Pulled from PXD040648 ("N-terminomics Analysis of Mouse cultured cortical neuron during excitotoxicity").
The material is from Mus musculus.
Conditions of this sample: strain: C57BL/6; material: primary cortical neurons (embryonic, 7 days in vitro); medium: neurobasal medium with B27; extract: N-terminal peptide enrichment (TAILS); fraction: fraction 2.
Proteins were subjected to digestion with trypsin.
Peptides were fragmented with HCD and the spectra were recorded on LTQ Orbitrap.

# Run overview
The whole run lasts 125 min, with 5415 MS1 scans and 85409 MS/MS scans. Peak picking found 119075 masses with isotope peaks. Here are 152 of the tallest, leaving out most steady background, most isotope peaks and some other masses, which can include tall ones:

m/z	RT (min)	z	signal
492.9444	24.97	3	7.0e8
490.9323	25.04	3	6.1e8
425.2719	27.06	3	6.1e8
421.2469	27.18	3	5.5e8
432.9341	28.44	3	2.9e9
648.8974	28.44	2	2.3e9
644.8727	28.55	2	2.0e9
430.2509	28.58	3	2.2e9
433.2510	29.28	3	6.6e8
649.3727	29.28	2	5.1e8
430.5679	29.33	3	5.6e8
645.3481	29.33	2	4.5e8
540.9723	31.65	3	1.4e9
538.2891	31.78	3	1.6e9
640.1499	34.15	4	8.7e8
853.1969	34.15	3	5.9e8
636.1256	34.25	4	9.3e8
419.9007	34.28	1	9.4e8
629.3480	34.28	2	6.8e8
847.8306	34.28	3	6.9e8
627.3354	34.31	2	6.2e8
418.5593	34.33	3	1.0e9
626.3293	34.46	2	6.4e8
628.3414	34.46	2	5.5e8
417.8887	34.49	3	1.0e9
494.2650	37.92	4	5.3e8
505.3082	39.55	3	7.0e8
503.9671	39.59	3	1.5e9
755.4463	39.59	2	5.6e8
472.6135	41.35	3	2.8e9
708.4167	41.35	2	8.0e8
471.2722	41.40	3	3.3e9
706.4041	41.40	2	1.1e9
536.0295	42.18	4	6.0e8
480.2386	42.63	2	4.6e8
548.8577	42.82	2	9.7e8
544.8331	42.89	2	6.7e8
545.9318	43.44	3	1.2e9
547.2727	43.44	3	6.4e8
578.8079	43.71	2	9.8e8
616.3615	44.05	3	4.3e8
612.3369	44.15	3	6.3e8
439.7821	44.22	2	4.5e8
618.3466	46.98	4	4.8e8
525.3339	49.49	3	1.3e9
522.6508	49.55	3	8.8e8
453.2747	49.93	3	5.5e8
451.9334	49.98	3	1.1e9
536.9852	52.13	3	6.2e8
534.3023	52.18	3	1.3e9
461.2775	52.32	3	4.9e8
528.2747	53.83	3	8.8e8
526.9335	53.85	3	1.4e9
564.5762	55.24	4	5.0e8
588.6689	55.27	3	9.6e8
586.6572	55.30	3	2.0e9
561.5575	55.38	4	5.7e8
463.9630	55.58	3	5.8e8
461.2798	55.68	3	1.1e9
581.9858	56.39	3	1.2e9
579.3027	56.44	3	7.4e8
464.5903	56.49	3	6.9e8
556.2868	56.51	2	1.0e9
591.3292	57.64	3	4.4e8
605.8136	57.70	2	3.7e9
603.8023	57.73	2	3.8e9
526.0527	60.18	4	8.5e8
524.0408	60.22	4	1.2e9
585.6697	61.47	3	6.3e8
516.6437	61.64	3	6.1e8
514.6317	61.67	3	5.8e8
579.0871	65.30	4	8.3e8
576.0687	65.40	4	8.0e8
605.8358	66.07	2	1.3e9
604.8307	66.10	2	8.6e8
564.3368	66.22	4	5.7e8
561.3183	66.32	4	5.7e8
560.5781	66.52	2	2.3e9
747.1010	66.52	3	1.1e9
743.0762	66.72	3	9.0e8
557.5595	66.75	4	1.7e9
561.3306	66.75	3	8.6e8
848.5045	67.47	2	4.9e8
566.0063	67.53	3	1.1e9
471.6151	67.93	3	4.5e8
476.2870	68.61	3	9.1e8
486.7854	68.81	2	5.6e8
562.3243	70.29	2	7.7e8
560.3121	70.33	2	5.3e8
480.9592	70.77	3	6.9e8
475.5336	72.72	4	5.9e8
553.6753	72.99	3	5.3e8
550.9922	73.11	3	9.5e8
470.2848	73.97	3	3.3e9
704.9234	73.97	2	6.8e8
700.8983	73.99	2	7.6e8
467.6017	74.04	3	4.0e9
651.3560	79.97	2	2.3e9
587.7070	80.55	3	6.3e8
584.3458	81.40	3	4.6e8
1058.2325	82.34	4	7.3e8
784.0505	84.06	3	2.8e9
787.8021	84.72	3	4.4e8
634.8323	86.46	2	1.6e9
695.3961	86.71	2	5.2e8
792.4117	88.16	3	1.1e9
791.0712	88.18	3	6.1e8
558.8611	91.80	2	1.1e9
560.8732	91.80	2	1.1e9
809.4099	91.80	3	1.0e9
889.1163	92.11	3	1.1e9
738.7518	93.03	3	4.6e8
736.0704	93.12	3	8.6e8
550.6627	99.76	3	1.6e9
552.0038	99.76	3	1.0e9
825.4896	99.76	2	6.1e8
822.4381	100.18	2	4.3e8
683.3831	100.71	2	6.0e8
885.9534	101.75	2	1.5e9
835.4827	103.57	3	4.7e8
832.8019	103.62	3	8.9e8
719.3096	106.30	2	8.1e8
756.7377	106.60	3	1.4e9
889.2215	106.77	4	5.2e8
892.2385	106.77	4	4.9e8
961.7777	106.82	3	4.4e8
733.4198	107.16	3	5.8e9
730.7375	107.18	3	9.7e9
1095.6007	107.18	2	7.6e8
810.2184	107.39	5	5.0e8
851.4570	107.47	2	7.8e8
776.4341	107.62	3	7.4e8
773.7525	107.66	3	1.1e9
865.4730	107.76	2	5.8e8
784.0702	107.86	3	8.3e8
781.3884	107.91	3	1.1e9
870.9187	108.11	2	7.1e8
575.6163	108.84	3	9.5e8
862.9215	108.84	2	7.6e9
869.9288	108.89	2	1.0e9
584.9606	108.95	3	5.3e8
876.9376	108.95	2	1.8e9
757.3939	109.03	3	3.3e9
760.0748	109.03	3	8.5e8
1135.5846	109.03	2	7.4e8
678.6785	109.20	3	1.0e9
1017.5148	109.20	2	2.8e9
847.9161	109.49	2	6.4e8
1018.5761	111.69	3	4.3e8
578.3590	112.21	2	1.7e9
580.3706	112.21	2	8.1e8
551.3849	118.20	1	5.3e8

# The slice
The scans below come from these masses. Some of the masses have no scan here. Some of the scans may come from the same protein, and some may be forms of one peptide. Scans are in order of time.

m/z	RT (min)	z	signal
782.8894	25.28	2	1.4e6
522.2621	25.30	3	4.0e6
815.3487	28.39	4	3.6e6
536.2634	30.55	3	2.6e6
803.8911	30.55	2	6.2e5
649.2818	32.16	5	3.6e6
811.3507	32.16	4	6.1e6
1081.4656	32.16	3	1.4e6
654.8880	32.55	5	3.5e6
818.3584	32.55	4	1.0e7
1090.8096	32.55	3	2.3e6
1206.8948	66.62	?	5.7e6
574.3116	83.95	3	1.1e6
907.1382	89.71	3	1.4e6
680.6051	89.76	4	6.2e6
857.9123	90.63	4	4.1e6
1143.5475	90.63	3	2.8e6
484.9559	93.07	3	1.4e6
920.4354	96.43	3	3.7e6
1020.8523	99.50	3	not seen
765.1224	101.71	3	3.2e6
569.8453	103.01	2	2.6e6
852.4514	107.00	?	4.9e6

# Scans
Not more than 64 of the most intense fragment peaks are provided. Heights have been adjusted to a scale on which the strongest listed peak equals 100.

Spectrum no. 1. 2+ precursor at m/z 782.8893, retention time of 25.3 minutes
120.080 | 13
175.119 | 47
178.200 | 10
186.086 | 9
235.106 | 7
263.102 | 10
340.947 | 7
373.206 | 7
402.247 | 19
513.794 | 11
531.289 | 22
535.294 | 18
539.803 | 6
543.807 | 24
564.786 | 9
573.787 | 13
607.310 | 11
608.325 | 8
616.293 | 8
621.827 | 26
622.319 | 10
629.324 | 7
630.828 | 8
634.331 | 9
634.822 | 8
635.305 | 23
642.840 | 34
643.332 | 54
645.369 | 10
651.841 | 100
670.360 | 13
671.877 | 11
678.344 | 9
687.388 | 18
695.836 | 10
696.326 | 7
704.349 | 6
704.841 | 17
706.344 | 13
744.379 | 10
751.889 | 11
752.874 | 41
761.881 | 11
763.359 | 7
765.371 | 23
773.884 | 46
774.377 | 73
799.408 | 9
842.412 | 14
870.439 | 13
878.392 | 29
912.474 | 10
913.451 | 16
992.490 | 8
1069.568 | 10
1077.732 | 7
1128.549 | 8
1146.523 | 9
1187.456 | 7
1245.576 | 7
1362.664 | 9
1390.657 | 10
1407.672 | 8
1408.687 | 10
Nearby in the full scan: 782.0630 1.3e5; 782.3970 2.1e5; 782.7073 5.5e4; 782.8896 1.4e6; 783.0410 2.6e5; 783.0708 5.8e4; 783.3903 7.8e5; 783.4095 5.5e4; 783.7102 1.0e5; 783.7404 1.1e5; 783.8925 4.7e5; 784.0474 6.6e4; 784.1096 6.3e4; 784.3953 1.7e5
Ions assigned: 175.12 (y1 +R) | 402.25 (y3 +VQ) | 531.29 (y4 +E) | 687.39 (y5 +R) | 608.33 (y10²⁺) | 651.84 (y11²⁺ +S) | 263.10 (b2 +FD) | 635.31 (b5 +SE(+14.02)K(+14.02)) | 706.34 (b6 +A) | 763.36 (b7 +G) | 878.39 (b8 +D) | 1390.66 (b12) | 695.84 (b12²⁺) | 670.36 (y5-NH3) | 842.41 (y7-NH3) | 912.47 (y8-H2O) | 913.45 (y8-NH3) | 642.84 (y11-H2O²⁺) | 643.33 (y11-NH3²⁺) | 1146.52 (b10-NH3) | 1245.58 (b11-NH3) | 235.11 (a2) | 607.31 (a5) | 678.34 (a6) | 1362.66 (a12) | 773.88 (precursor-H2O²⁺) | 774.38 (precursor-NH3²⁺) | 373.21 (SE(+14.02)K(+14.02) internal) | 120.08 (imm(F))
Shortlist: {"FDSE(+14.02)K(+14.02)AGDREVQR": 0.85}

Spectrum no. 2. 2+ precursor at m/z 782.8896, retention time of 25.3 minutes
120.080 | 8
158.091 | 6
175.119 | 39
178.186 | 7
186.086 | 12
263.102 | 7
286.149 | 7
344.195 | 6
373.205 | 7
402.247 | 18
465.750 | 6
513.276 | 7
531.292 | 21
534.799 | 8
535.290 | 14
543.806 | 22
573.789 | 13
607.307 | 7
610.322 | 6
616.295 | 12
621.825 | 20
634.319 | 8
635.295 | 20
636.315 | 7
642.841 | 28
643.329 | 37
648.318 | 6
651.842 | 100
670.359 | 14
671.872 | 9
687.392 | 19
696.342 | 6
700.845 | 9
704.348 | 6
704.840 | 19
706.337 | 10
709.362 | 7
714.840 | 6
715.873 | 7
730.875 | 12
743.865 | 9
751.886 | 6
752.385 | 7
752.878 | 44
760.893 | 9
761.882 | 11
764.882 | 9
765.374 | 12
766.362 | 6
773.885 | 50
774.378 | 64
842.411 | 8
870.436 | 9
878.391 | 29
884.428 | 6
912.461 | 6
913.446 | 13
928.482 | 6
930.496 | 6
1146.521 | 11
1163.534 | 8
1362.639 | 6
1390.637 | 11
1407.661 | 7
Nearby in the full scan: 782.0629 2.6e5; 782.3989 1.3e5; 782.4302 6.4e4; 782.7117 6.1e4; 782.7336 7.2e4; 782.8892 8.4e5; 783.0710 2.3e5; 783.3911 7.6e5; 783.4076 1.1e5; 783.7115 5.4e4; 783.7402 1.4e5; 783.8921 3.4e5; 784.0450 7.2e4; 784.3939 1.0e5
Same precursor as scan 1 and at about the same time. A modification may sit on another residue here, which would move the fragments between the two sites. Shared peaks include scan 1's b6, b8, b12, y1, y3, y4, y5 and y11²⁺.
Ions assigned: 175.12 (y1 +R) | 402.25 (y3 +VQ) | 531.29 (y4 +E) | 687.39 (y5 +R) | 465.75 (y8²⁺ +AGD) | 543.81 (y9²⁺ +K(+28.03)) | 651.84 (y11²⁺ +SE) | 709.36 (y12²⁺ +D) | 263.10 (b2 +FD) | 635.30 (b5 +SEK(+28.03)) | 706.34 (b6 +A) | 878.39 (b8 +GD) | 1163.53 (b10 +RE) | 1390.64 (b12 +VQ) | 158.09 (y1-NH3) | 286.15 (y2-NH3) | 513.28 (y4-H2O) | 670.36 (y5-NH3) | 842.41 (y7-NH3) | 912.46 (y8-H2O) | 913.45 (y8-NH3) | 534.80 (y9-H2O²⁺) | 535.29 (y9-NH3²⁺) | 642.84 (y11-H2O²⁺) | 643.33 (y11-NH3²⁺) | 700.85 (y12-NH3²⁺) | 1146.52 (b10-NH3) | 607.31 (a5) | 773.89 (precursor-H2O²⁺) | 774.38 (precursor-NH3²⁺) | 120.08 (imm(F))
Shortlist: {"FDSEK(+28.03)AGDREVQR": 0.90}

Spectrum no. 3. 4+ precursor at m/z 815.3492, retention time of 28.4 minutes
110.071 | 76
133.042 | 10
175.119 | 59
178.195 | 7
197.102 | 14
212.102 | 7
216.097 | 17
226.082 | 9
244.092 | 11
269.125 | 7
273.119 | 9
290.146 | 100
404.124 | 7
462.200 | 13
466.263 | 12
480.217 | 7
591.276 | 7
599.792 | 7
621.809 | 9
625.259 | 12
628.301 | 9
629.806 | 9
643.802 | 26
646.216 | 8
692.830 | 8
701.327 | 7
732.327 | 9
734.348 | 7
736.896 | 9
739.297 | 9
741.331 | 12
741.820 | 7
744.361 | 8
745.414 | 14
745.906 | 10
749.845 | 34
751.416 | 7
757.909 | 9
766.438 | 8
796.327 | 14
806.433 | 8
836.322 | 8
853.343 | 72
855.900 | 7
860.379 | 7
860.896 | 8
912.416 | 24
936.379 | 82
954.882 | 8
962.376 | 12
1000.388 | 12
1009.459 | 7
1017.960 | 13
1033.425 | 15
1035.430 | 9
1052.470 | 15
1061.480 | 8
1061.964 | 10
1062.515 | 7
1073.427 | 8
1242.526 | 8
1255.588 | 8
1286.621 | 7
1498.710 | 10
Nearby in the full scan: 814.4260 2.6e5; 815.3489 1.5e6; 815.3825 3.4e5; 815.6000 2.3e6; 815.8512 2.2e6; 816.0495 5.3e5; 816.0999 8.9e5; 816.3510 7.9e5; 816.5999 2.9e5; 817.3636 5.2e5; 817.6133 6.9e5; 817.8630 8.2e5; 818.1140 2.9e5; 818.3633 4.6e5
Ions assigned: 175.12 (y1 +R) | 290.15 (y2 +D) | 462.20 (y4 +GD) | 625.26 (y5 +Y) | 739.30 (y6 +N) | 796.33 (y7 +G) | 853.34 (y8 +G) | 1000.39 (y9 +M(+15.99)) | 244.09 (b2 +NE) | 404.12 (b3 +C(+57.02)) | 646.22 (b5 +NQ) | 962.38 (b7 +C(+57.02)K(+28.03)) | 1033.43 (b8 +A) | 1286.62 (b10 +PK(+28.03)) | 643.80 (b10²⁺) | 749.85 (b12²⁺ +PD) | 912.42 (b17²⁺) | 1017.96 (b20²⁺ +PGG) | 1061.48 (b21²⁺ +S) | 273.12 (y2-NH3) | 836.32 (y8-NH3) | 936.38 (y9-CH4SO) | 226.08 (b2-H2O) | 741.33 (b12-NH3²⁺) | 1009.46 (b20-NH3²⁺) | 1052.47 (b21-H2O²⁺) | 216.10 (a2) | 212.10 (GPG internal) | 269.13 (GPGG internal) | 110.07 (imm(H)) | 133.04 (imm(C(cam)))
Shortlist: {"NEC(+57.02)NQC(+57.02)K(+28.03)APK(+28.03)PDGPGGGPGGSHM(+15.99)GGNYGDDR": 0.85}

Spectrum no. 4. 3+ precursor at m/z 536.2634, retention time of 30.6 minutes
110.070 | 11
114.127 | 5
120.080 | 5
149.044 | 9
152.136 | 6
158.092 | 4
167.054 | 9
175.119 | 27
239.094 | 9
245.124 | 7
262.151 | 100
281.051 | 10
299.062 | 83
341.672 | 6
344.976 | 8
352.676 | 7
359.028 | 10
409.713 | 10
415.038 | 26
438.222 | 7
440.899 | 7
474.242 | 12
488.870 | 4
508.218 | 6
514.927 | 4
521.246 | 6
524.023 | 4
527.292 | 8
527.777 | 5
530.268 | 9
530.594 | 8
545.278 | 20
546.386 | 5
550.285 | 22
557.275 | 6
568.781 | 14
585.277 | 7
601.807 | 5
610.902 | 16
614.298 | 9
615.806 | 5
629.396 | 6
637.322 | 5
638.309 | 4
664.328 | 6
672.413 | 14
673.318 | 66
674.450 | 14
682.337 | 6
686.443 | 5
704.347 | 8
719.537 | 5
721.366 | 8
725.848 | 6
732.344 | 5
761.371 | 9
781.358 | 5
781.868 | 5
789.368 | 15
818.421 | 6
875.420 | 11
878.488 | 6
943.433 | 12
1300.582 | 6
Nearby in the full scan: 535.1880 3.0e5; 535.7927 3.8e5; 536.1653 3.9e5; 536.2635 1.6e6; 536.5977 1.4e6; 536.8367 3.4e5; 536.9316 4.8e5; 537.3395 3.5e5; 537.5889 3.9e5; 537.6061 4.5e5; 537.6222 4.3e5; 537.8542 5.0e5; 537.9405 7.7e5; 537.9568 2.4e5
Ions assigned: 175.12 (y1 +R) | 262.15 (y2 +S) | 508.22 (y4 +MD) | 721.37 (y6 +GK(+28.03)) | 818.42 (y7 +P) | 409.71 (y7²⁺) | 438.22 (y8²⁺ +G) | 568.78 (y11²⁺ +GGF) | 704.35 (y13²⁺ +DR) | 761.37 (y15²⁺ +GG) | 585.28 (b7) | 732.34 (b8 +F) | 789.37 (b9 +G) | 943.43 (b11 +PG) | 550.29 (b12²⁺ +K(+28.03)) | 615.81 (b13²⁺ +M) | 673.32 (b14²⁺ +D) | 158.09 (y1-NH3) | 245.12 (y2-NH3) | 352.68 (y6-NH3²⁺) | 638.31 (y12-NH3²⁺) | 557.28 (a7) | 530.27 (precursor-H2O³⁺) | 530.59 (precursor-NH3³⁺) | 120.08 (imm(F))
Shortlist: {"(+28.03)-GGGDRGGFGPGK(+28.03)MDSR": 0.90}

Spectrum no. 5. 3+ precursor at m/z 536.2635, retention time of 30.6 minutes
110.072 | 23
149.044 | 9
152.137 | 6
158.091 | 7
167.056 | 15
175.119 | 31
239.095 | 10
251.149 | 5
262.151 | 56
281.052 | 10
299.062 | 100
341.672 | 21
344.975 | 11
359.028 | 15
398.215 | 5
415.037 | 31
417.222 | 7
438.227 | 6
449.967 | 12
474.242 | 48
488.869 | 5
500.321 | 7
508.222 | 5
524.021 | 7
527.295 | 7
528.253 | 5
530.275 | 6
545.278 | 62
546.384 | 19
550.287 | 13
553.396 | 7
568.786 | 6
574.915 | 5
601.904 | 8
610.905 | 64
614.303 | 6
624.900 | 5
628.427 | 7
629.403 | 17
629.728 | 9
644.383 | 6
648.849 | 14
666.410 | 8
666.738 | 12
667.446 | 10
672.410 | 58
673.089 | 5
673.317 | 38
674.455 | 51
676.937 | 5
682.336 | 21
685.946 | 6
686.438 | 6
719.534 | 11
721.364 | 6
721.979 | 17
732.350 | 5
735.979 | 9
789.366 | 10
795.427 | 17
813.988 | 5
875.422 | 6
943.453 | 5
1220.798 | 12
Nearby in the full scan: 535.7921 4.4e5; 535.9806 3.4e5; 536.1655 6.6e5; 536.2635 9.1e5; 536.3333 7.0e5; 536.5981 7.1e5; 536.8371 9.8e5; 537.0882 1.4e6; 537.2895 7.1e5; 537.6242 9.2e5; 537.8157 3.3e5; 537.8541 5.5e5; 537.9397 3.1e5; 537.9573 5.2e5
Same precursor as scan 4 and at about the same time. Recurring here: that scan's b12²⁺, b14²⁺, y1, y2, y4, y6, y8²⁺ and y11²⁺.
Ions assigned: 175.12 (y1 +R) | 262.15 (y2 +S) | 508.22 (y4 +MD) | 721.36 (y6 +GK(+28.03)) | 438.23 (y8²⁺ +GP) | 568.79 (y11²⁺ +GGF) | 528.25 (b6) | 732.35 (b8 +GF) | 789.37 (b9 +G) | 943.45 (b11 +PG) | 550.29 (b12²⁺ +K(+28.03)) | 673.32 (b14²⁺ +MD) | 158.09 (y1-NH3)
Shortlist: {"(+28.03)-GGGDRGGFGPGK(+28.03)MDSR": 0.90}

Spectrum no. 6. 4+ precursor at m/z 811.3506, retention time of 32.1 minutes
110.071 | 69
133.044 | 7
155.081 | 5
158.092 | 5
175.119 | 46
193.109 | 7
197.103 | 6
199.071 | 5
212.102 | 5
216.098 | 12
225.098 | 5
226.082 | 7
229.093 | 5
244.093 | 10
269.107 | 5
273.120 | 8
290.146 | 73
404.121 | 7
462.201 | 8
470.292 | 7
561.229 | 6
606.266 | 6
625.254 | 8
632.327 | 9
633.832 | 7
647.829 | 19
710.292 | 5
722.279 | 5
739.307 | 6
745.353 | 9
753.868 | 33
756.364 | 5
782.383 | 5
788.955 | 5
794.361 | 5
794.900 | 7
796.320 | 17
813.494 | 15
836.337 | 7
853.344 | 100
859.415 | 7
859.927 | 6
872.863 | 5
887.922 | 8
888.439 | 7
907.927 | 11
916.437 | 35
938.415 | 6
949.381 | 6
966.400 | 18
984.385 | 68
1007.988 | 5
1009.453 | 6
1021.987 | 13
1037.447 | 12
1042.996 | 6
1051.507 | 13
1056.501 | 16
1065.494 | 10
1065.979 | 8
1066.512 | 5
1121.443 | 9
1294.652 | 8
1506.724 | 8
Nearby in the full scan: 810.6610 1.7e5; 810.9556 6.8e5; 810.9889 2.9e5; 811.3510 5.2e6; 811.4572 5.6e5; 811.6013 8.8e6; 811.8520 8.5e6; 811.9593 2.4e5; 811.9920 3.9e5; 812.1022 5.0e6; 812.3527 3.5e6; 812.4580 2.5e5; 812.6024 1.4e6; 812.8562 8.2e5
Ions assigned: 175.12 (y1 +R) | 290.15 (y2 +D) | 462.20 (y4 +GD) | 625.25 (y5 +Y) | 739.31 (y6 +N) | 796.32 (y7 +G) | 853.34 (y8 +G) | 984.39 (y9 +M) | 1121.44 (y10 +H) | 561.23 (y10²⁺) | 710.29 (y14²⁺) | 872.86 (y19²⁺) | 244.09 (b2 +NE) | 404.12 (b3 +C(+57.02)) | 158.09 (y1-NH3) | 273.12 (y2-NH3) | 722.28 (y6-NH3) | 226.08 (b2-H2O) | 1009.45 (b20-NH3²⁺) | 216.10 (a2) | 155.08 (GP internal) | 197.10 (SH-CO internal) | 212.10 (GPG internal) | 225.10 (SH internal) | 229.09 (GGN internal) | 269.11 (HM internal) | 110.07 (imm(H)) | 133.04 (imm(C(cam)))
Shortlist: {"NEC(+57.02)NQC(+57.02)K(+28.03)APK(+28.03)PDGPGGGPGGSHMGGNYGDDR": 0.35}

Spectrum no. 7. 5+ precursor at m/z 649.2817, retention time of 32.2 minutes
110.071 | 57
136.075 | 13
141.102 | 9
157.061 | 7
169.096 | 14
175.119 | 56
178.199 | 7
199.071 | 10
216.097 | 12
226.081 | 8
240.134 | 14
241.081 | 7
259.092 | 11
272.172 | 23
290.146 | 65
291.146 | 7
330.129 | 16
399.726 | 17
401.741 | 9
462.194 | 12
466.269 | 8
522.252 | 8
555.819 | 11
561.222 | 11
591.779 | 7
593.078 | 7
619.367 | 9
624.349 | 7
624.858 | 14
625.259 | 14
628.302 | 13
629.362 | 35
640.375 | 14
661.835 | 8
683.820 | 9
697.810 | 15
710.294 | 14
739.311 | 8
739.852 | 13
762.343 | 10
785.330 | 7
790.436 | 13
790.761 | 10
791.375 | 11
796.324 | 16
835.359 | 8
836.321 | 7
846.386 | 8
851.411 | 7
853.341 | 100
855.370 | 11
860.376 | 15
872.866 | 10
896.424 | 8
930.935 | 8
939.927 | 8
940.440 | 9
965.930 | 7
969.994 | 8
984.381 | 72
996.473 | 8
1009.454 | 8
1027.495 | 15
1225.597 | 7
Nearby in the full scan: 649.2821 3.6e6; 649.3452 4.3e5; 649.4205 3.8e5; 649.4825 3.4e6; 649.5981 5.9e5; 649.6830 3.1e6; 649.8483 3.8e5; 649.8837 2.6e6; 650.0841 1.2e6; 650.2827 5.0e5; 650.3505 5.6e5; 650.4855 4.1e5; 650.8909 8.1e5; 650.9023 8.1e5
Ions assigned: 175.12 (y1 +R) | 290.15 (y2 +D) | 462.19 (y4 +GD) | 625.26 (y5 +Y) | 739.31 (y6 +N) | 796.32 (y7 +G) | 853.34 (y8 +G) | 984.38 (y9 +M) | 561.22 (y10²⁺ +H) | 710.29 (y14²⁺) | 872.87 (y19²⁺) | 835.36 (b25³⁺) | 836.32 (y8-NH3) | 226.08 (b2-H2O) | 683.82 (b11-NH3²⁺) | 846.39 (b15-H2O²⁺) | 1009.45 (b20-NH3²⁺) | 216.10 (a2) | 141.10 (AP-CO internal) | 169.10 (AP internal) | 466.27 (PK(+28.03)PD internal) | 110.07 (imm(H)) | 136.08 (imm(Y))
Shortlist: {"NEC(+57.02)NQC(+57.02)K(+28.03)APK(+28.03)PDGPGGGPGGSHMGGNYGDDR": 0.35}

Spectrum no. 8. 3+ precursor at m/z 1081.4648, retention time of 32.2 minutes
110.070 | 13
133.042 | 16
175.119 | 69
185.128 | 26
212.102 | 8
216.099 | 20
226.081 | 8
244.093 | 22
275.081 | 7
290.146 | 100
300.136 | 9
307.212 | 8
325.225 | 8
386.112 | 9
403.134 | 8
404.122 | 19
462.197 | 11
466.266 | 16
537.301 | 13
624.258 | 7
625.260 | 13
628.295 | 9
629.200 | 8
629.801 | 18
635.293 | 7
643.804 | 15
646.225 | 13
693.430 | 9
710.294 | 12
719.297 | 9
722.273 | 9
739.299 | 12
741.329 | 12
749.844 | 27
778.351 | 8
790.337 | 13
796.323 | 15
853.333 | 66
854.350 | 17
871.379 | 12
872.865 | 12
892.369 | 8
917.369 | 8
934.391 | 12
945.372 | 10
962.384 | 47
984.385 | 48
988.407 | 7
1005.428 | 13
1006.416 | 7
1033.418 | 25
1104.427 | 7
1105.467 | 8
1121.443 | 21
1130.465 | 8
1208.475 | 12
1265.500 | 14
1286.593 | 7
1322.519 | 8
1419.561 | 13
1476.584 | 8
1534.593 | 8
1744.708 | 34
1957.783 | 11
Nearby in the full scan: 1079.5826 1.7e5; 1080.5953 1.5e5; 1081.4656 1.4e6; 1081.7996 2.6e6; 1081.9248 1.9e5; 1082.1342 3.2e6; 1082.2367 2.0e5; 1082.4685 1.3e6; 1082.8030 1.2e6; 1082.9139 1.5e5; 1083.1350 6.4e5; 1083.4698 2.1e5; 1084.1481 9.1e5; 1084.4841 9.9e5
Against scan 3, this peptide measures about 16.00 Da lighter. The peaks in common include scan 3's b12²⁺, y1, y2, y4, y5, y6, y7 and y8. Shifted by that mass: that scan's y9 to 984.39.
Ions assigned: 175.12 (y1 +R) | 290.15 (y2 +D) | 462.20 (y4 +GD) | 625.26 (y5 +Y) | 739.30 (y6 +N) | 796.32 (y7 +G) | 853.33 (y8 +G) | 984.39 (y9 +M) | 1121.44 (y10 +H) | 1208.48 (y11 +S) | 1265.50 (y12 +G) | 1322.52 (y13 +G) | 1419.56 (y14 +P) | 710.29 (y14²⁺) | 1476.58 (y15 +G) | 1744.71 (y19) | 872.87 (y19²⁺) | 244.09 (b2 +NE) | 404.12 (b3 +C(+57.02)) | 646.23 (b5 +NQ) | 962.38 (b7 +C(+57.02)K(+28.03)) | 1033.42 (b8 +A) | 1130.47 (b9 +P) | 1286.59 (b10 +K(+28.03)) | 643.80 (b10²⁺) | 749.84 (b12²⁺ +PD) | 778.35 (b13²⁺ +G) | 722.27 (y6-NH3) | 1104.43 (y10-NH3) | 226.08 (b2-H2O) | 386.11 (b3-H2O) | 629.20 (b5-NH3) | 635.29 (b10-NH3²⁺) | 741.33 (b12-NH3²⁺) | 216.10 (a2) | 934.39 (a7) | 1005.43 (a8) | 212.10 (GPG internal) | 275.08 (C(+57.02)N internal) | 325.23 (K(+28.03)AP internal) | 466.27 (PK(+28.03)PD internal) | 110.07 (imm(H)) | 133.04 (imm(C(cam)))
Shortlist: {"NEC(+57.02)NQC(+57.02)K(+28.03)APK(+28.03)PDGPGGGPGGSHMGGNYGDDR": 0.90}

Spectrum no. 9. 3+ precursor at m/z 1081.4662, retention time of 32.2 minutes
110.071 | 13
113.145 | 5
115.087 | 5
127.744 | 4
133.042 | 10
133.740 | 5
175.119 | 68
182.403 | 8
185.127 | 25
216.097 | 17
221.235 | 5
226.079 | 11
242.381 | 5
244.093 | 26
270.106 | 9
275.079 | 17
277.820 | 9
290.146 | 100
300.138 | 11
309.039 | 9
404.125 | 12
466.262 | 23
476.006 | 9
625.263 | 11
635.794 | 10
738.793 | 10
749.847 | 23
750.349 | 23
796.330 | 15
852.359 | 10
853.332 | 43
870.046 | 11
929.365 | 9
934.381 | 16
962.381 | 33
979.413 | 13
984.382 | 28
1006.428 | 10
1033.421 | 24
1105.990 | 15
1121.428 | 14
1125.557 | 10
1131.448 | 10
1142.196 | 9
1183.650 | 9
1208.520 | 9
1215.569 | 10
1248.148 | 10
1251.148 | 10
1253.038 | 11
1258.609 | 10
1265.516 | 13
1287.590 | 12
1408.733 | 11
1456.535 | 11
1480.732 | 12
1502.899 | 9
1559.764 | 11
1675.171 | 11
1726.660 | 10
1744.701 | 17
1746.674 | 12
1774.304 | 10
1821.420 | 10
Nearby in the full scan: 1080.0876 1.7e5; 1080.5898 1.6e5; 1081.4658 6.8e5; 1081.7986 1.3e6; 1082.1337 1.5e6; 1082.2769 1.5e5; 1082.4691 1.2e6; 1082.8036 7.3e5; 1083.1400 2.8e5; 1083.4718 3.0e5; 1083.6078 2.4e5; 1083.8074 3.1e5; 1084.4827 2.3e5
Ions assigned: 175.12 (y1 +R) | 290.15 (y2 +D) | 625.26 (y5 +YGD) | 796.33 (y7 +GN) | 853.33 (y8 +G) | 984.38 (y9 +M) | 1121.43 (y10 +H) | 1265.52 (y12 +GS) | 738.79 (y15²⁺ +GPG) | 1744.70 (y19) | 244.09 (b2 +NE) | 404.13 (b3 +C(+57.02)) | 962.38 (b7) | 1033.42 (b8 +A) | 749.85 (b12²⁺) | 226.08 (b2-H2O) | 216.10 (a2) | 934.38 (a7) | 270.11 (PDG internal) | 275.08 (C(+57.02)N internal) | 466.26 (PK(+28.03)PD internal) | 110.07 (imm(H)) | 133.04 (imm(C(cam))) | 750.35 (b12²⁺+i)
Shortlist: {"NEC(+57.02)NQC(+57.02)K(+28.03)APK(+28.03)PDGPGGGPGGSHMGGNYGDDR": 0.40}

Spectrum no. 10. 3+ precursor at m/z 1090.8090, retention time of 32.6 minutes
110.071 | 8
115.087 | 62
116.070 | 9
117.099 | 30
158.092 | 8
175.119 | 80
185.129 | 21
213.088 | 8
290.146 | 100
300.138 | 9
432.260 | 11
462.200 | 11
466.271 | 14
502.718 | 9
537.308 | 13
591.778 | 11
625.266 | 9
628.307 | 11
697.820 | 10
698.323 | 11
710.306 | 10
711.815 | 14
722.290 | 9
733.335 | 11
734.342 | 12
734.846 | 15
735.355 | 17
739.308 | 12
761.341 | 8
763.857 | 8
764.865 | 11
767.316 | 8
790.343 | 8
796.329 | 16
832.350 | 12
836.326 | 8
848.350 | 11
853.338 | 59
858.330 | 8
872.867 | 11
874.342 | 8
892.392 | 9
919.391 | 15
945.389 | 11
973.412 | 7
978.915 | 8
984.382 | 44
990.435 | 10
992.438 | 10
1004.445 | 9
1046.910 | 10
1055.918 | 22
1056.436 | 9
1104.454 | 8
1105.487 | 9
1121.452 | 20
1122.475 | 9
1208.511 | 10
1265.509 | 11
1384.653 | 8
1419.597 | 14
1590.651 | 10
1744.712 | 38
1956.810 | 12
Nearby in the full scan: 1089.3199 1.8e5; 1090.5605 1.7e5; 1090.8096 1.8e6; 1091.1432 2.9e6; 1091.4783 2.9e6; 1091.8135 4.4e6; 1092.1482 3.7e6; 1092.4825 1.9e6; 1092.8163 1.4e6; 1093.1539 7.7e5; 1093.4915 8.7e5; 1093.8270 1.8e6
Against scan 8, the neutral mass is about 28.03 Da heavier. The peaks in common include scan 8's y7, y8, y9, y10, y12, y14²⁺, y19 and y19²⁺. Shifted by that mass, divided by the ion's charge: scan 8's b7 to 990.44, b12²⁺ to 763.86.
Ions assigned: 175.12 (y1 +R) | 290.15 (y2 +D) | 462.20 (y4 +GD) | 625.27 (y5 +Y) | 739.31 (y6 +N) | 796.33 (y7 +G) | 853.34 (y8 +G) | 984.38 (y9 +M) | 1121.45 (y10 +H) | 1265.51 (y12 +GS) | 1419.60 (y14 +PG) | 710.31 (y14²⁺) | 767.32 (y16²⁺ +GG) | 1590.65 (y17 +G) | 1744.71 (y19 +GP) | 872.87 (y19²⁺) | 1956.81 (y21 +PD) | 978.92 (y21²⁺) | 1105.49 (y23²⁺ +PK(+28.03)) | 990.44 (b7) | 763.86 (b12²⁺) | 158.09 (y1-NH3) | 722.29 (y6-NH3) | 836.33 (y8-NH3) | 973.41 (b7-NH3) | 697.82 (b11-NH3²⁺) | 115.09 (a1) | 213.09 (PD internal) | 466.27 (PK(+28.03)PD internal) | 110.07 (imm(H)) | 698.32 (b11-NH3²⁺+i)
Shortlist: {"(+28.03)-NEC(+57.02)NQC(+57.02)K(+28.03)APK(+28.03)PDGPGGGPGGSHMGGNYGDDR": 0.90}

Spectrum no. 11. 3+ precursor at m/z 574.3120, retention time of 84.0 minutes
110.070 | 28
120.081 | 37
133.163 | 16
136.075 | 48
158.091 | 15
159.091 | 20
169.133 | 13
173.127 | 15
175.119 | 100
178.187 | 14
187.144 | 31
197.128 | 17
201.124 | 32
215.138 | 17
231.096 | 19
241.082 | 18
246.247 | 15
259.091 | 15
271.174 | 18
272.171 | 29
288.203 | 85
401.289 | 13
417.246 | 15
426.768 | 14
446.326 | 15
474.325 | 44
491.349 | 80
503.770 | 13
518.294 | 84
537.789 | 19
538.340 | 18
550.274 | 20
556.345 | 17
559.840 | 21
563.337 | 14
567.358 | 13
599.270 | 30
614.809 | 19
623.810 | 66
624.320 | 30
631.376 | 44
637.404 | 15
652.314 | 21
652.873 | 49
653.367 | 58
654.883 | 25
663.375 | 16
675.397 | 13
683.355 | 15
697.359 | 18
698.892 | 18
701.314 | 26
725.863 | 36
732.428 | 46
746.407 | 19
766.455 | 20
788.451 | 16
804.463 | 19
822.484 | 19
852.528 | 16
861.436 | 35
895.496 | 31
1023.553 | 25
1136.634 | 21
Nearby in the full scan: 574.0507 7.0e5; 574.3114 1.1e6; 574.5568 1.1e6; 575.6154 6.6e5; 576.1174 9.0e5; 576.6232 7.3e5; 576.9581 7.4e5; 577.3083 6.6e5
Ions assigned: 175.12 (y1 +R) | 288.20 (y2 +L) | 401.29 (y3 +L) | 538.34 (y4 +H) | 637.40 (y5 +V) | 766.46 (y6 +E) | 895.50 (y7 +E) | 1023.55 (y8 +Q) | 1136.63 (y9 +L) | 259.09 (b2 +EE) | 158.09 (y1-NH3) | 271.17 (y2-NH3) | 503.77 (y8-NH3²⁺) | 241.08 (b2-H2O) | 652.31 (b11-NH3²⁺) | 231.10 (a2) | 110.07 (imm(H))
Shortlist: {"EEVVQLQEEVHLLR": 0.99}

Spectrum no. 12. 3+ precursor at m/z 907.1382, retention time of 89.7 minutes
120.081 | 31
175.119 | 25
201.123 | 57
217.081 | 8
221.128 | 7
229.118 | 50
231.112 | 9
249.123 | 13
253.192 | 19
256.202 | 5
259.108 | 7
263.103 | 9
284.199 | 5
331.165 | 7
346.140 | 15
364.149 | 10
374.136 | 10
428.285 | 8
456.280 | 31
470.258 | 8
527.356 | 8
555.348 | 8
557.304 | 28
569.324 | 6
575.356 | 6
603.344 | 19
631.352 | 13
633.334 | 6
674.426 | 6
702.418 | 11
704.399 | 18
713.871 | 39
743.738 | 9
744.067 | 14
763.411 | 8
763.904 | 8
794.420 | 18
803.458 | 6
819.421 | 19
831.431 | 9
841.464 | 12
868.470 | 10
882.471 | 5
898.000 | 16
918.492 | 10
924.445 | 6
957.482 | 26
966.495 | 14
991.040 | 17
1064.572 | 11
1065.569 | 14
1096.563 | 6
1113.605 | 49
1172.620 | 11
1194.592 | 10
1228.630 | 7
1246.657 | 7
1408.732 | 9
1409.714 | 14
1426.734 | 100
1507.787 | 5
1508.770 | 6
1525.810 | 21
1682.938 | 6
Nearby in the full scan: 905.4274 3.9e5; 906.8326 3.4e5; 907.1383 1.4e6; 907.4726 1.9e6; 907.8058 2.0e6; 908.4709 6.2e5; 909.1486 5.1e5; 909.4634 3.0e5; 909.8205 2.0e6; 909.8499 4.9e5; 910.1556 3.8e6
Ions assigned: 175.12 (y1 +R) | 631.35 (y6) | 794.42 (y7 +Y) | 957.48 (y8 +Y) | 1113.61 (y9 +K(+28.03)) | 557.30 (y9²⁺) | 1228.63 (y10 +D) | 1426.73 (y12 +PT) | 713.87 (y12²⁺) | 1525.81 (y13 +V) | 763.41 (y13²⁺) | 841.46 (y14²⁺ +K(+28.03)) | 898.00 (y15²⁺ +L) | 991.04 (y17²⁺ +GE) | 1064.57 (y18²⁺ +F) | 1172.62 (y20²⁺ +DT) | 229.12 (b2 +VE) | 1194.59 (b10) | 1096.56 (y9-NH3) | 1408.73 (y12-H2O) | 1409.71 (y12-NH3) | 1507.79 (y13-H2O) | 1508.77 (y13-NH3) | 201.12 (a2) | 217.08 (DT internal) | 221.13 (TF-CO internal) | 231.11 (TF-H2O internal) | 249.12 (TF internal) | 256.20 (K(+28.03)V internal) | 263.10 (FD internal) | 346.14 (FDT-H2O internal) | 364.15 (FDT internal) | 456.28 (GELK(+28.03) internal) | 470.26 (PTDK(+28.03) internal) | 120.08 (imm(F))
Shortlist: {"VEFDTFGELK(+28.03)VPTDK(+28.03)YYGAQTVR": 0.90}

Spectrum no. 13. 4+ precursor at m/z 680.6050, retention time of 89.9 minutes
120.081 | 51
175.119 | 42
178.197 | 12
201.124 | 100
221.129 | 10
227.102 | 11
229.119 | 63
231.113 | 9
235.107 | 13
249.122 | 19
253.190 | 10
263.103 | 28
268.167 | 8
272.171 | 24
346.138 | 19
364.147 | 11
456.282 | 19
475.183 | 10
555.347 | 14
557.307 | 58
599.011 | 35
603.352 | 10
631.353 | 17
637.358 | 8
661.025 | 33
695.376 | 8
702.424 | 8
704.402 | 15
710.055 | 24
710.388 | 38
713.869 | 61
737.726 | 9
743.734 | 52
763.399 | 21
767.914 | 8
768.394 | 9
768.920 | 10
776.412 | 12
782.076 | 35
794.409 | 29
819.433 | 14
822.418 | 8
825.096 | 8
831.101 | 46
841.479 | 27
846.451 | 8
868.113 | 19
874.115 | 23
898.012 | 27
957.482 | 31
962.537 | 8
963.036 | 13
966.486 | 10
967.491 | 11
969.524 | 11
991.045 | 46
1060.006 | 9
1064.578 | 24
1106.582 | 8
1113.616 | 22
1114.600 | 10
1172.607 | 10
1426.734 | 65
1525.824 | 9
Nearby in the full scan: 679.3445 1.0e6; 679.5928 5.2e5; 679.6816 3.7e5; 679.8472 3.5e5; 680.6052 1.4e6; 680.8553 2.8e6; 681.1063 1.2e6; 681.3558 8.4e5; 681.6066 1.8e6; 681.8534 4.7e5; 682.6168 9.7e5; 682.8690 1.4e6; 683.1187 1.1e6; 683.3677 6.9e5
Same neutral mass as scan 12, in a different charge state and at about the same time. The peaks in common include that scan's y12²⁺, y13, y13²⁺, y14²⁺, y15²⁺, y17²⁺, y18²⁺ and y20²⁺.
Ions assigned: 175.12 (y1 +R) | 631.35 (y6) | 794.41 (y7 +Y) | 957.48 (y8 +Y) | 1113.62 (y9 +K(+28.03)) | 557.31 (y9²⁺) | 1426.73 (y12 +PTD) | 713.87 (y12²⁺) | 1525.82 (y13 +V) | 763.40 (y13²⁺) | 841.48 (y14²⁺ +K(+28.03)) | 898.01 (y15²⁺ +L) | 599.01 (y15³⁺) | 962.54 (y16²⁺ +E) | 991.05 (y17²⁺ +G) | 661.03 (y17³⁺) | 1064.58 (y18²⁺ +F) | 710.06 (y18³⁺) | 743.73 (y19³⁺ +T) | 1172.61 (y20²⁺ +D) | 782.08 (y20³⁺) | 831.10 (y21³⁺ +F) | 874.12 (y22³⁺ +E) | 229.12 (b2 +VE) | 776.41 (y7-H2O) | 1106.58 (y19-NH3²⁺) | 201.12 (a2) | 221.13 (TF-CO internal) | 231.11 (TF-H2O internal) | 235.11 (FD-CO internal) | 249.12 (TF internal) | 263.10 (FD internal) | 456.28 (GELK(+28.03) internal) | 120.08 (imm(F)) | 710.39 (y18³⁺+i) | 963.04 (y16²⁺+i)
Shortlist: {"VEFDTFGELK(+28.03)VPTDK(+28.03)YYGAQTVR": 0.90}

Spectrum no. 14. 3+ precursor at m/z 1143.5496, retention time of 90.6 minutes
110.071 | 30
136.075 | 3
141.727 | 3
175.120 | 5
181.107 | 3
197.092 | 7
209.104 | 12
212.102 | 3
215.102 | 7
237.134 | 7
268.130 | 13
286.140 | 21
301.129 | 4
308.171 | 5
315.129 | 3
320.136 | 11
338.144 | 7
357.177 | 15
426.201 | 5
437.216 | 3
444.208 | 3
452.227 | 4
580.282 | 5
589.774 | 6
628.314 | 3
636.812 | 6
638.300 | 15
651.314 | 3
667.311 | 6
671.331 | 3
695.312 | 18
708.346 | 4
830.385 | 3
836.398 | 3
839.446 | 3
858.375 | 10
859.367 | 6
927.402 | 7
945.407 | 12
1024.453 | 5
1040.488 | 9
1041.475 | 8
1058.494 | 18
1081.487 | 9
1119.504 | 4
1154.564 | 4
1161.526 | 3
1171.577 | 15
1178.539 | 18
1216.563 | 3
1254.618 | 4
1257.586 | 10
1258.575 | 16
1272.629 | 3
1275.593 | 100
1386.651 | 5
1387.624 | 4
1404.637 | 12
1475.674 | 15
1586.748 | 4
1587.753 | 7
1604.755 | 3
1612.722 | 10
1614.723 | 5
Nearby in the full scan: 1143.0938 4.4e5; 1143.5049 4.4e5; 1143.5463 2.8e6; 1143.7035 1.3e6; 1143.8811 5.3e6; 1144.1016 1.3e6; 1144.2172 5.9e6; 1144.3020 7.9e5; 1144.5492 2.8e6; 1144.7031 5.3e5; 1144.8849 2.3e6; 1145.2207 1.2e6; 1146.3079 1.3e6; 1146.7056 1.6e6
Ions assigned: 175.12 (y1 +R) | 452.23 (y4 +GGY) | 580.28 (y6 +GA) | 708.35 (y7 +Q) | 836.40 (y8 +Q) | 1081.49 (y11 +GGM) | 1178.54 (y12 +P) | 589.77 (y12²⁺) | 1275.59 (y13 +P) | 638.30 (y13²⁺) | 1404.64 (y14 +E) | 1475.67 (y15 +A) | 1612.72 (y16 +H) | 215.10 (b2 +(+42.01)-AT) | 286.14 (b3 +A) | 357.18 (b4 +A) | 444.21 (b5 +S) | 695.31 (b7 +NH) | 858.38 (b8 +Y) | 945.41 (b9 +S) | 1058.49 (b10 +L) | 1171.58 (b11 +L) | 1272.63 (b12 +T) | 636.81 (b12²⁺) | 1604.76 (b16) | 1258.58 (y13-NH3) | 197.09 (b2-H2O) | 268.13 (b3-H2O) | 426.20 (b5-H2O) | 927.40 (b9-H2O) | 1040.49 (b10-H2O) | 1041.48 (b10-NH3) | 1254.62 (b12-H2O) | 671.33 (b13-H2O²⁺) | 1586.75 (b16-H2O) | 830.39 (a8) | 181.11 (HA-CO internal) | 209.10 (HA internal) | 212.10 (PGG internal) | 237.13 (VH internal) | 301.13 (HY internal) | 308.17 (VHA internal) | 320.14 (HAE-H2O internal) | 338.14 (HAE internal) | 437.22 (VHAE internal) | 110.07 (imm(H)) | 136.08 (imm(Y)) | 1587.75 (b16-H2O+i)
Shortlist: {"(+42.01)-ATAASNHYSLLTSSASIVHAEPPGGMQQGAGGYR": 0.99}

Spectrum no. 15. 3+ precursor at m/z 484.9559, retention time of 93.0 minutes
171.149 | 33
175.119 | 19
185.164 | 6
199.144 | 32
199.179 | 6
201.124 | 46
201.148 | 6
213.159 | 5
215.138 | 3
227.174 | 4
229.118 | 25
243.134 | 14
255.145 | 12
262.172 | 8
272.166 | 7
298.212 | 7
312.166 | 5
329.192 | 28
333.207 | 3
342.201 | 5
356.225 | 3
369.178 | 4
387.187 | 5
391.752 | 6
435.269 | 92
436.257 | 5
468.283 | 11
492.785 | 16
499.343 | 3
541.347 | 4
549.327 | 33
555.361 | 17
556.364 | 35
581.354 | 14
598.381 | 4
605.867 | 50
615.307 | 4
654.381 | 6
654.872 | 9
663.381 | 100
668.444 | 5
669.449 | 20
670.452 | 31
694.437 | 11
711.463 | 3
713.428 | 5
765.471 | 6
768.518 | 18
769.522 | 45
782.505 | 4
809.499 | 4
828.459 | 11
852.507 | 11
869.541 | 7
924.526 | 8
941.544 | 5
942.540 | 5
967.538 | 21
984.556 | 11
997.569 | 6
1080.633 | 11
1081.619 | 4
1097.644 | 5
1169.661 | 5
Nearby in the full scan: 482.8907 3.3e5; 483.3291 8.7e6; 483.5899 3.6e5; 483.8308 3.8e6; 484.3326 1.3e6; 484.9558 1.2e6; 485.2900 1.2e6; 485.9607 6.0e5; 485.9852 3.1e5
Ions assigned: 175.12 (y1 +R) | 869.54 (y8) | 435.27 (y8²⁺) | 984.56 (y9 +D) | 492.79 (y9²⁺) | 1097.64 (y10 +L) | 549.33 (y10²⁺) | 605.87 (y11²⁺ +I) | 663.38 (y12²⁺ +D) | 243.13 (b2 +(+28.03)-VD) | 356.23 (b3 +I) | 852.51 (y8-NH3) | 967.54 (y9-NH3) | 1080.63 (y10-NH3) | 654.38 (y12-H2O²⁺) | 654.87 (y12-NH3²⁺) | 215.14 (a2) | 199.18 (IL-CO internal) | 201.12 (DI-CO internal) | 227.17 (IL internal) | 229.12 (DI internal) | 298.21 (ALL internal) | 342.20 (DIL internal)
Shortlist: {"(+28.03)-VDILDPALLRSGR": 0.90}

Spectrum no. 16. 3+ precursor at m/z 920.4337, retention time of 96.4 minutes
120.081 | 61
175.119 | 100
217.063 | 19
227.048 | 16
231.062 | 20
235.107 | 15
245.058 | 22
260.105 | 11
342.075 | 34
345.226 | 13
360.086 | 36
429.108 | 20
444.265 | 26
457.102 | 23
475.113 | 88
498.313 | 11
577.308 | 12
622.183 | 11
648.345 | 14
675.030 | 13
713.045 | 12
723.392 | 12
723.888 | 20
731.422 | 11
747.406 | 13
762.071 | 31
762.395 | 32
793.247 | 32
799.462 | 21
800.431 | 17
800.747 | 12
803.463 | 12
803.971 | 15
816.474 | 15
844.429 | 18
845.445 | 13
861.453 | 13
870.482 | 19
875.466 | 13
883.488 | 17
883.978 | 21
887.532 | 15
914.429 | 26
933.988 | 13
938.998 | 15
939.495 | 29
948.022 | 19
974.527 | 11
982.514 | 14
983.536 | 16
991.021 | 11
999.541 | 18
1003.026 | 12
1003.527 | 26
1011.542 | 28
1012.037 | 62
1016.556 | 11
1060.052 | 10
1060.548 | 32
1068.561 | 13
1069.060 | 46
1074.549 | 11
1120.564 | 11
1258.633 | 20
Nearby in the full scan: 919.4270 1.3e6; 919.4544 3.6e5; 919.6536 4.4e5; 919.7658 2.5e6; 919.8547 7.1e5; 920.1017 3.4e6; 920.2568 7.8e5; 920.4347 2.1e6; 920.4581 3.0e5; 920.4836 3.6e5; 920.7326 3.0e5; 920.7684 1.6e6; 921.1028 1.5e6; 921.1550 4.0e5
Ions assigned: 175.12 (y1 +R) | 875.47 (y15²⁺) | 939.50 (y16²⁺ +Q) | 1003.53 (y18²⁺ +GA) | 1060.55 (y19²⁺ +N) | 914.43 (precursor-NH3³⁺) | 120.08 (imm(F))
Shortlist: {"C(+57.02)TDDFNGAQC(+57.02)KAVC(+57.02)VEAGM(+15.99)IALRR at M+1": 0.60}

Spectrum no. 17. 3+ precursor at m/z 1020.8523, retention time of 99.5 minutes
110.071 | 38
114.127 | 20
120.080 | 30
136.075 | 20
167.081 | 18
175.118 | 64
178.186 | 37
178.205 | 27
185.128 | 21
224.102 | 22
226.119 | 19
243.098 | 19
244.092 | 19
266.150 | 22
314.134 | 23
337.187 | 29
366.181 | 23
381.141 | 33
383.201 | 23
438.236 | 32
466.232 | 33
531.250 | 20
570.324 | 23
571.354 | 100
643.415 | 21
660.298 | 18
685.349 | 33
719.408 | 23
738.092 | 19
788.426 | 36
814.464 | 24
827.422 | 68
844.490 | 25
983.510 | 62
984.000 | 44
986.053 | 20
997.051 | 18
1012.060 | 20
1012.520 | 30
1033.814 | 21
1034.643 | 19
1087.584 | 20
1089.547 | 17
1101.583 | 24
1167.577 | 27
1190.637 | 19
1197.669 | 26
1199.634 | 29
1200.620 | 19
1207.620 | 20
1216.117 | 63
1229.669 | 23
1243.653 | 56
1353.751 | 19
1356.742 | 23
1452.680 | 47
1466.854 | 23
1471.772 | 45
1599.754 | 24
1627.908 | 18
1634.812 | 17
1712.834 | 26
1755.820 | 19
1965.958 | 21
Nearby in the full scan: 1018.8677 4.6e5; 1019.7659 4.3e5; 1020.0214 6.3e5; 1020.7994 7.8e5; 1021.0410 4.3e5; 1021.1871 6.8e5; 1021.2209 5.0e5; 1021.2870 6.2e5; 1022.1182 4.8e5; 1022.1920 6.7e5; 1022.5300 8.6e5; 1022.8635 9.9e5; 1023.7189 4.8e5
Ions assigned: 175.12 (y1 +R) | 788.43 (y7) | 1452.68 (y14) | 1599.75 (y15 +F) | 1712.83 (y16 +L) | 983.51 (y18²⁺ +PK(+28.03)) | 1167.58 (y22²⁺) | 1216.12 (y23²⁺ +P) | 531.25 (b6) | 383.20 (y3-NH3) | 1207.62 (y23-NH3²⁺) | 224.10 (b3-H2O) | 366.18 (b5-H2O) | 984.00 (b20-NH3²⁺) | 266.15 (PPA internal) | 337.19 (PPAA internal) | 466.23 (PPAAE internal) | 120.08 (imm(F))
Shortlist: {"GPSAAFVPPAAEPK(+28.03)LFGGFNSSDTVTSPQR": 0.40}

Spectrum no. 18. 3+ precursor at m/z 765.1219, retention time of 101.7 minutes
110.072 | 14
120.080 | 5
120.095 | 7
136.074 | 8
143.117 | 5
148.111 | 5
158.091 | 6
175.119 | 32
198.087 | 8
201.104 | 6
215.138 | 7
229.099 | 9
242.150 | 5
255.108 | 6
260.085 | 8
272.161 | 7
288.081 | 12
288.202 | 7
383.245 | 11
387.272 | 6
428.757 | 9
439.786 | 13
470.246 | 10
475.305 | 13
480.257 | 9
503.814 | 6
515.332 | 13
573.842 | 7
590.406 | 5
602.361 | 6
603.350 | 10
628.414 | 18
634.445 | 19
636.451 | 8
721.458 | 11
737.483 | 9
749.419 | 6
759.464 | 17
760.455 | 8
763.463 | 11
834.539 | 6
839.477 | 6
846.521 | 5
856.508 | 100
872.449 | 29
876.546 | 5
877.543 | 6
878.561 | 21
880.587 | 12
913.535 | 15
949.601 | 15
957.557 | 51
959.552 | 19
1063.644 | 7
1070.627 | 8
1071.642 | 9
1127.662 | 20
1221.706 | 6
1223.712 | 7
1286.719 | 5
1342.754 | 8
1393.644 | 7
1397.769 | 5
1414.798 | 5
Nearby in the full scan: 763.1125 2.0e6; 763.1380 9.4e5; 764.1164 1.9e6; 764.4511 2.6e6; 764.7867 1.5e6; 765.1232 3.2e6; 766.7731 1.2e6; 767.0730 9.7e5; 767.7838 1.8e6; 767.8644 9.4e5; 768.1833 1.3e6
Ions assigned: 175.12 (y1 +R) | 288.20 (y2 +I) | 387.27 (y3 +V) | 515.33 (y4 +Q) | 628.41 (y5 +L) | 856.51 (y7 +PM) | 428.76 (y7²⁺) | 957.56 (y8 +T) | 1127.66 (y10 +GI) | 1342.75 (y13 +GGT) | 636.45 (b6) | 880.59 (b8 +MI) | 158.09 (y1-NH3) | 839.48 (y7-NH3) | 201.10 (PM-CO internal) | 215.14 (IT internal) | 229.10 (PM internal) | 242.15 (LQ internal) | 272.16 (TGI internal) | 470.25 (PMLQ internal)
Shortlist: {"(+32.06)-TVK(+32.06)SVGMIAGGTGITPMLQVIR": 0.90}

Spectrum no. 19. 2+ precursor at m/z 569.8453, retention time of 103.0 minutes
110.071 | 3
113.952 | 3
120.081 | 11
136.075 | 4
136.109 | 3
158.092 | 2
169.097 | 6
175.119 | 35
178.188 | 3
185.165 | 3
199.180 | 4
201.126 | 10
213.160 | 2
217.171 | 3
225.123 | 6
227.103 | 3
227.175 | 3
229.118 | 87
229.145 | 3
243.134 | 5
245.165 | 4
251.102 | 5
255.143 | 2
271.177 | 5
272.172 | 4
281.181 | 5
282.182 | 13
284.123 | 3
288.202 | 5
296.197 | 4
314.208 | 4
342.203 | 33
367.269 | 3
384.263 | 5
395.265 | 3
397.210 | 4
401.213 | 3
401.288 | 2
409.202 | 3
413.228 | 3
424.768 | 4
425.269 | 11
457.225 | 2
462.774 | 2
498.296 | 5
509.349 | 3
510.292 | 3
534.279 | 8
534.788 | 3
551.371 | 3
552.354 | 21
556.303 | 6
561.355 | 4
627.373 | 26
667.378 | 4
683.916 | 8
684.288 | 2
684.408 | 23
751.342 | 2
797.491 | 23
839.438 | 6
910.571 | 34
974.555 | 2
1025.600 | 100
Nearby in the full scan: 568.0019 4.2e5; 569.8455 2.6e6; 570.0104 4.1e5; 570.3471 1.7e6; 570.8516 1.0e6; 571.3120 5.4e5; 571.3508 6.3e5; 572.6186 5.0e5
Ions assigned: nothing assigned
Shortlist: no peptide assigned

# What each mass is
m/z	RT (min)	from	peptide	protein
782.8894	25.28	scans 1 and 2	FDSEK(+28.03)AGDREVQR	Psmc3
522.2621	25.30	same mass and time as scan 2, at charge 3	FDSEK(+28.03)AGDREVQR	Psmc3
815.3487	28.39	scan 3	NEC(+57.02)NQC(+57.02)K(+28.03)APK(+28.03)PDGPGGGPGGSHM(+15.99)GGNYGDDR	Fus
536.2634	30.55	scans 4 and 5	(+28.03)-GGGDRGGFGPGK(+28.03)MDSR	Fus
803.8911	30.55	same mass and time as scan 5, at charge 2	(+28.03)-GGGDRGGFGPGK(+28.03)MDSR	Fus
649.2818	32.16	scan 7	NEC(+57.02)NQC(+57.02)K(+28.03)APK(+28.03)PDGPGGGPGGSHMGGNYGDDR (only a guess)	Fus, if the peptide is right
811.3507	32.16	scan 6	NEC(+57.02)NQC(+57.02)K(+28.03)APK(+28.03)PDGPGGGPGGSHMGGNYGDDR (only a guess)	Fus, if the peptide is right
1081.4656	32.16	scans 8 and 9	NEC(+57.02)NQC(+57.02)K(+28.03)APK(+28.03)PDGPGGGPGGSHMGGNYGDDR	Fus
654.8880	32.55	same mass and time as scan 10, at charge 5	(+28.03)-NEC(+57.02)NQC(+57.02)K(+28.03)APK(+28.03)PDGPGGGPGGSHMGGNYGDDR	Fus
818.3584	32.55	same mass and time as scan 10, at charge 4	(+28.03)-NEC(+57.02)NQC(+57.02)K(+28.03)APK(+28.03)PDGPGGGPGGSHMGGNYGDDR	Fus
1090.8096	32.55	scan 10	(+28.03)-NEC(+57.02)NQC(+57.02)K(+28.03)APK(+28.03)PDGPGGGPGGSHMGGNYGDDR	Fus
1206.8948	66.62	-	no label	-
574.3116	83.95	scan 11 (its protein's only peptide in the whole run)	EEVVQLQEEVHLLR	Kazn (rests on one peptide)
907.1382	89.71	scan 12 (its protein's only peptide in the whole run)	VEFDTFGELK(+28.03)VPTDK(+28.03)YYGAQTVR	Fh (rests on one peptide)
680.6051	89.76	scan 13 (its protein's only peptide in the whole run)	VEFDTFGELK(+28.03)VPTDK(+28.03)YYGAQTVR	Fh (rests on one peptide)
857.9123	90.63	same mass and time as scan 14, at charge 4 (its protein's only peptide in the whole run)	(+42.01)-ATAASNHYSLLTSSASIVHAEPPGGMQQGAGGYR	Pou3f2 (rests on one peptide)
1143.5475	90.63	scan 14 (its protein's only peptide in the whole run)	(+42.01)-ATAASNHYSLLTSSASIVHAEPPGGMQQGAGGYR	Pou3f2 (rests on one peptide)
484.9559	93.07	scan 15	(+28.03)-VDILDPALLRSGR	Psmc3
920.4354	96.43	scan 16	C(+57.02)TDDFNGAQC(+57.02)KAVC(+57.02)VEAGM(+15.99)IALRR at M+1 (uncertain)	Psmc3, if the peptide is right
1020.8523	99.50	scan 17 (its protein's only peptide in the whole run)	GPSAAFVPPAAEPK(+28.03)LFGGFNSSDTVTSPQR (only a guess)	Src, if the peptide is right (rests on one peptide)
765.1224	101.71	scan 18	(+32.06)-TVK(+32.06)SVGMIAGGTGITPMLQVIR	Cyb5r3
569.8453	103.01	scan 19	no label	-
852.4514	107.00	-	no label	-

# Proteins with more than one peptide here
- Scans 1, 2 and 15: 2 peptides of 26S proteasome regulatory subunit 6A (Psmc3, O88685). These scans cover residues 299-311 and 338-350 of its 442 residues. Scan 16 may belong here too.
- Scans 3, 4, 5, 8 and 10: 2 peptides of RNA-binding protein FUS (Fus, P56959). These scans cover residues 435-465 and 491-506 of its 518 residues. Scans 6, 7 and 9 may belong here too.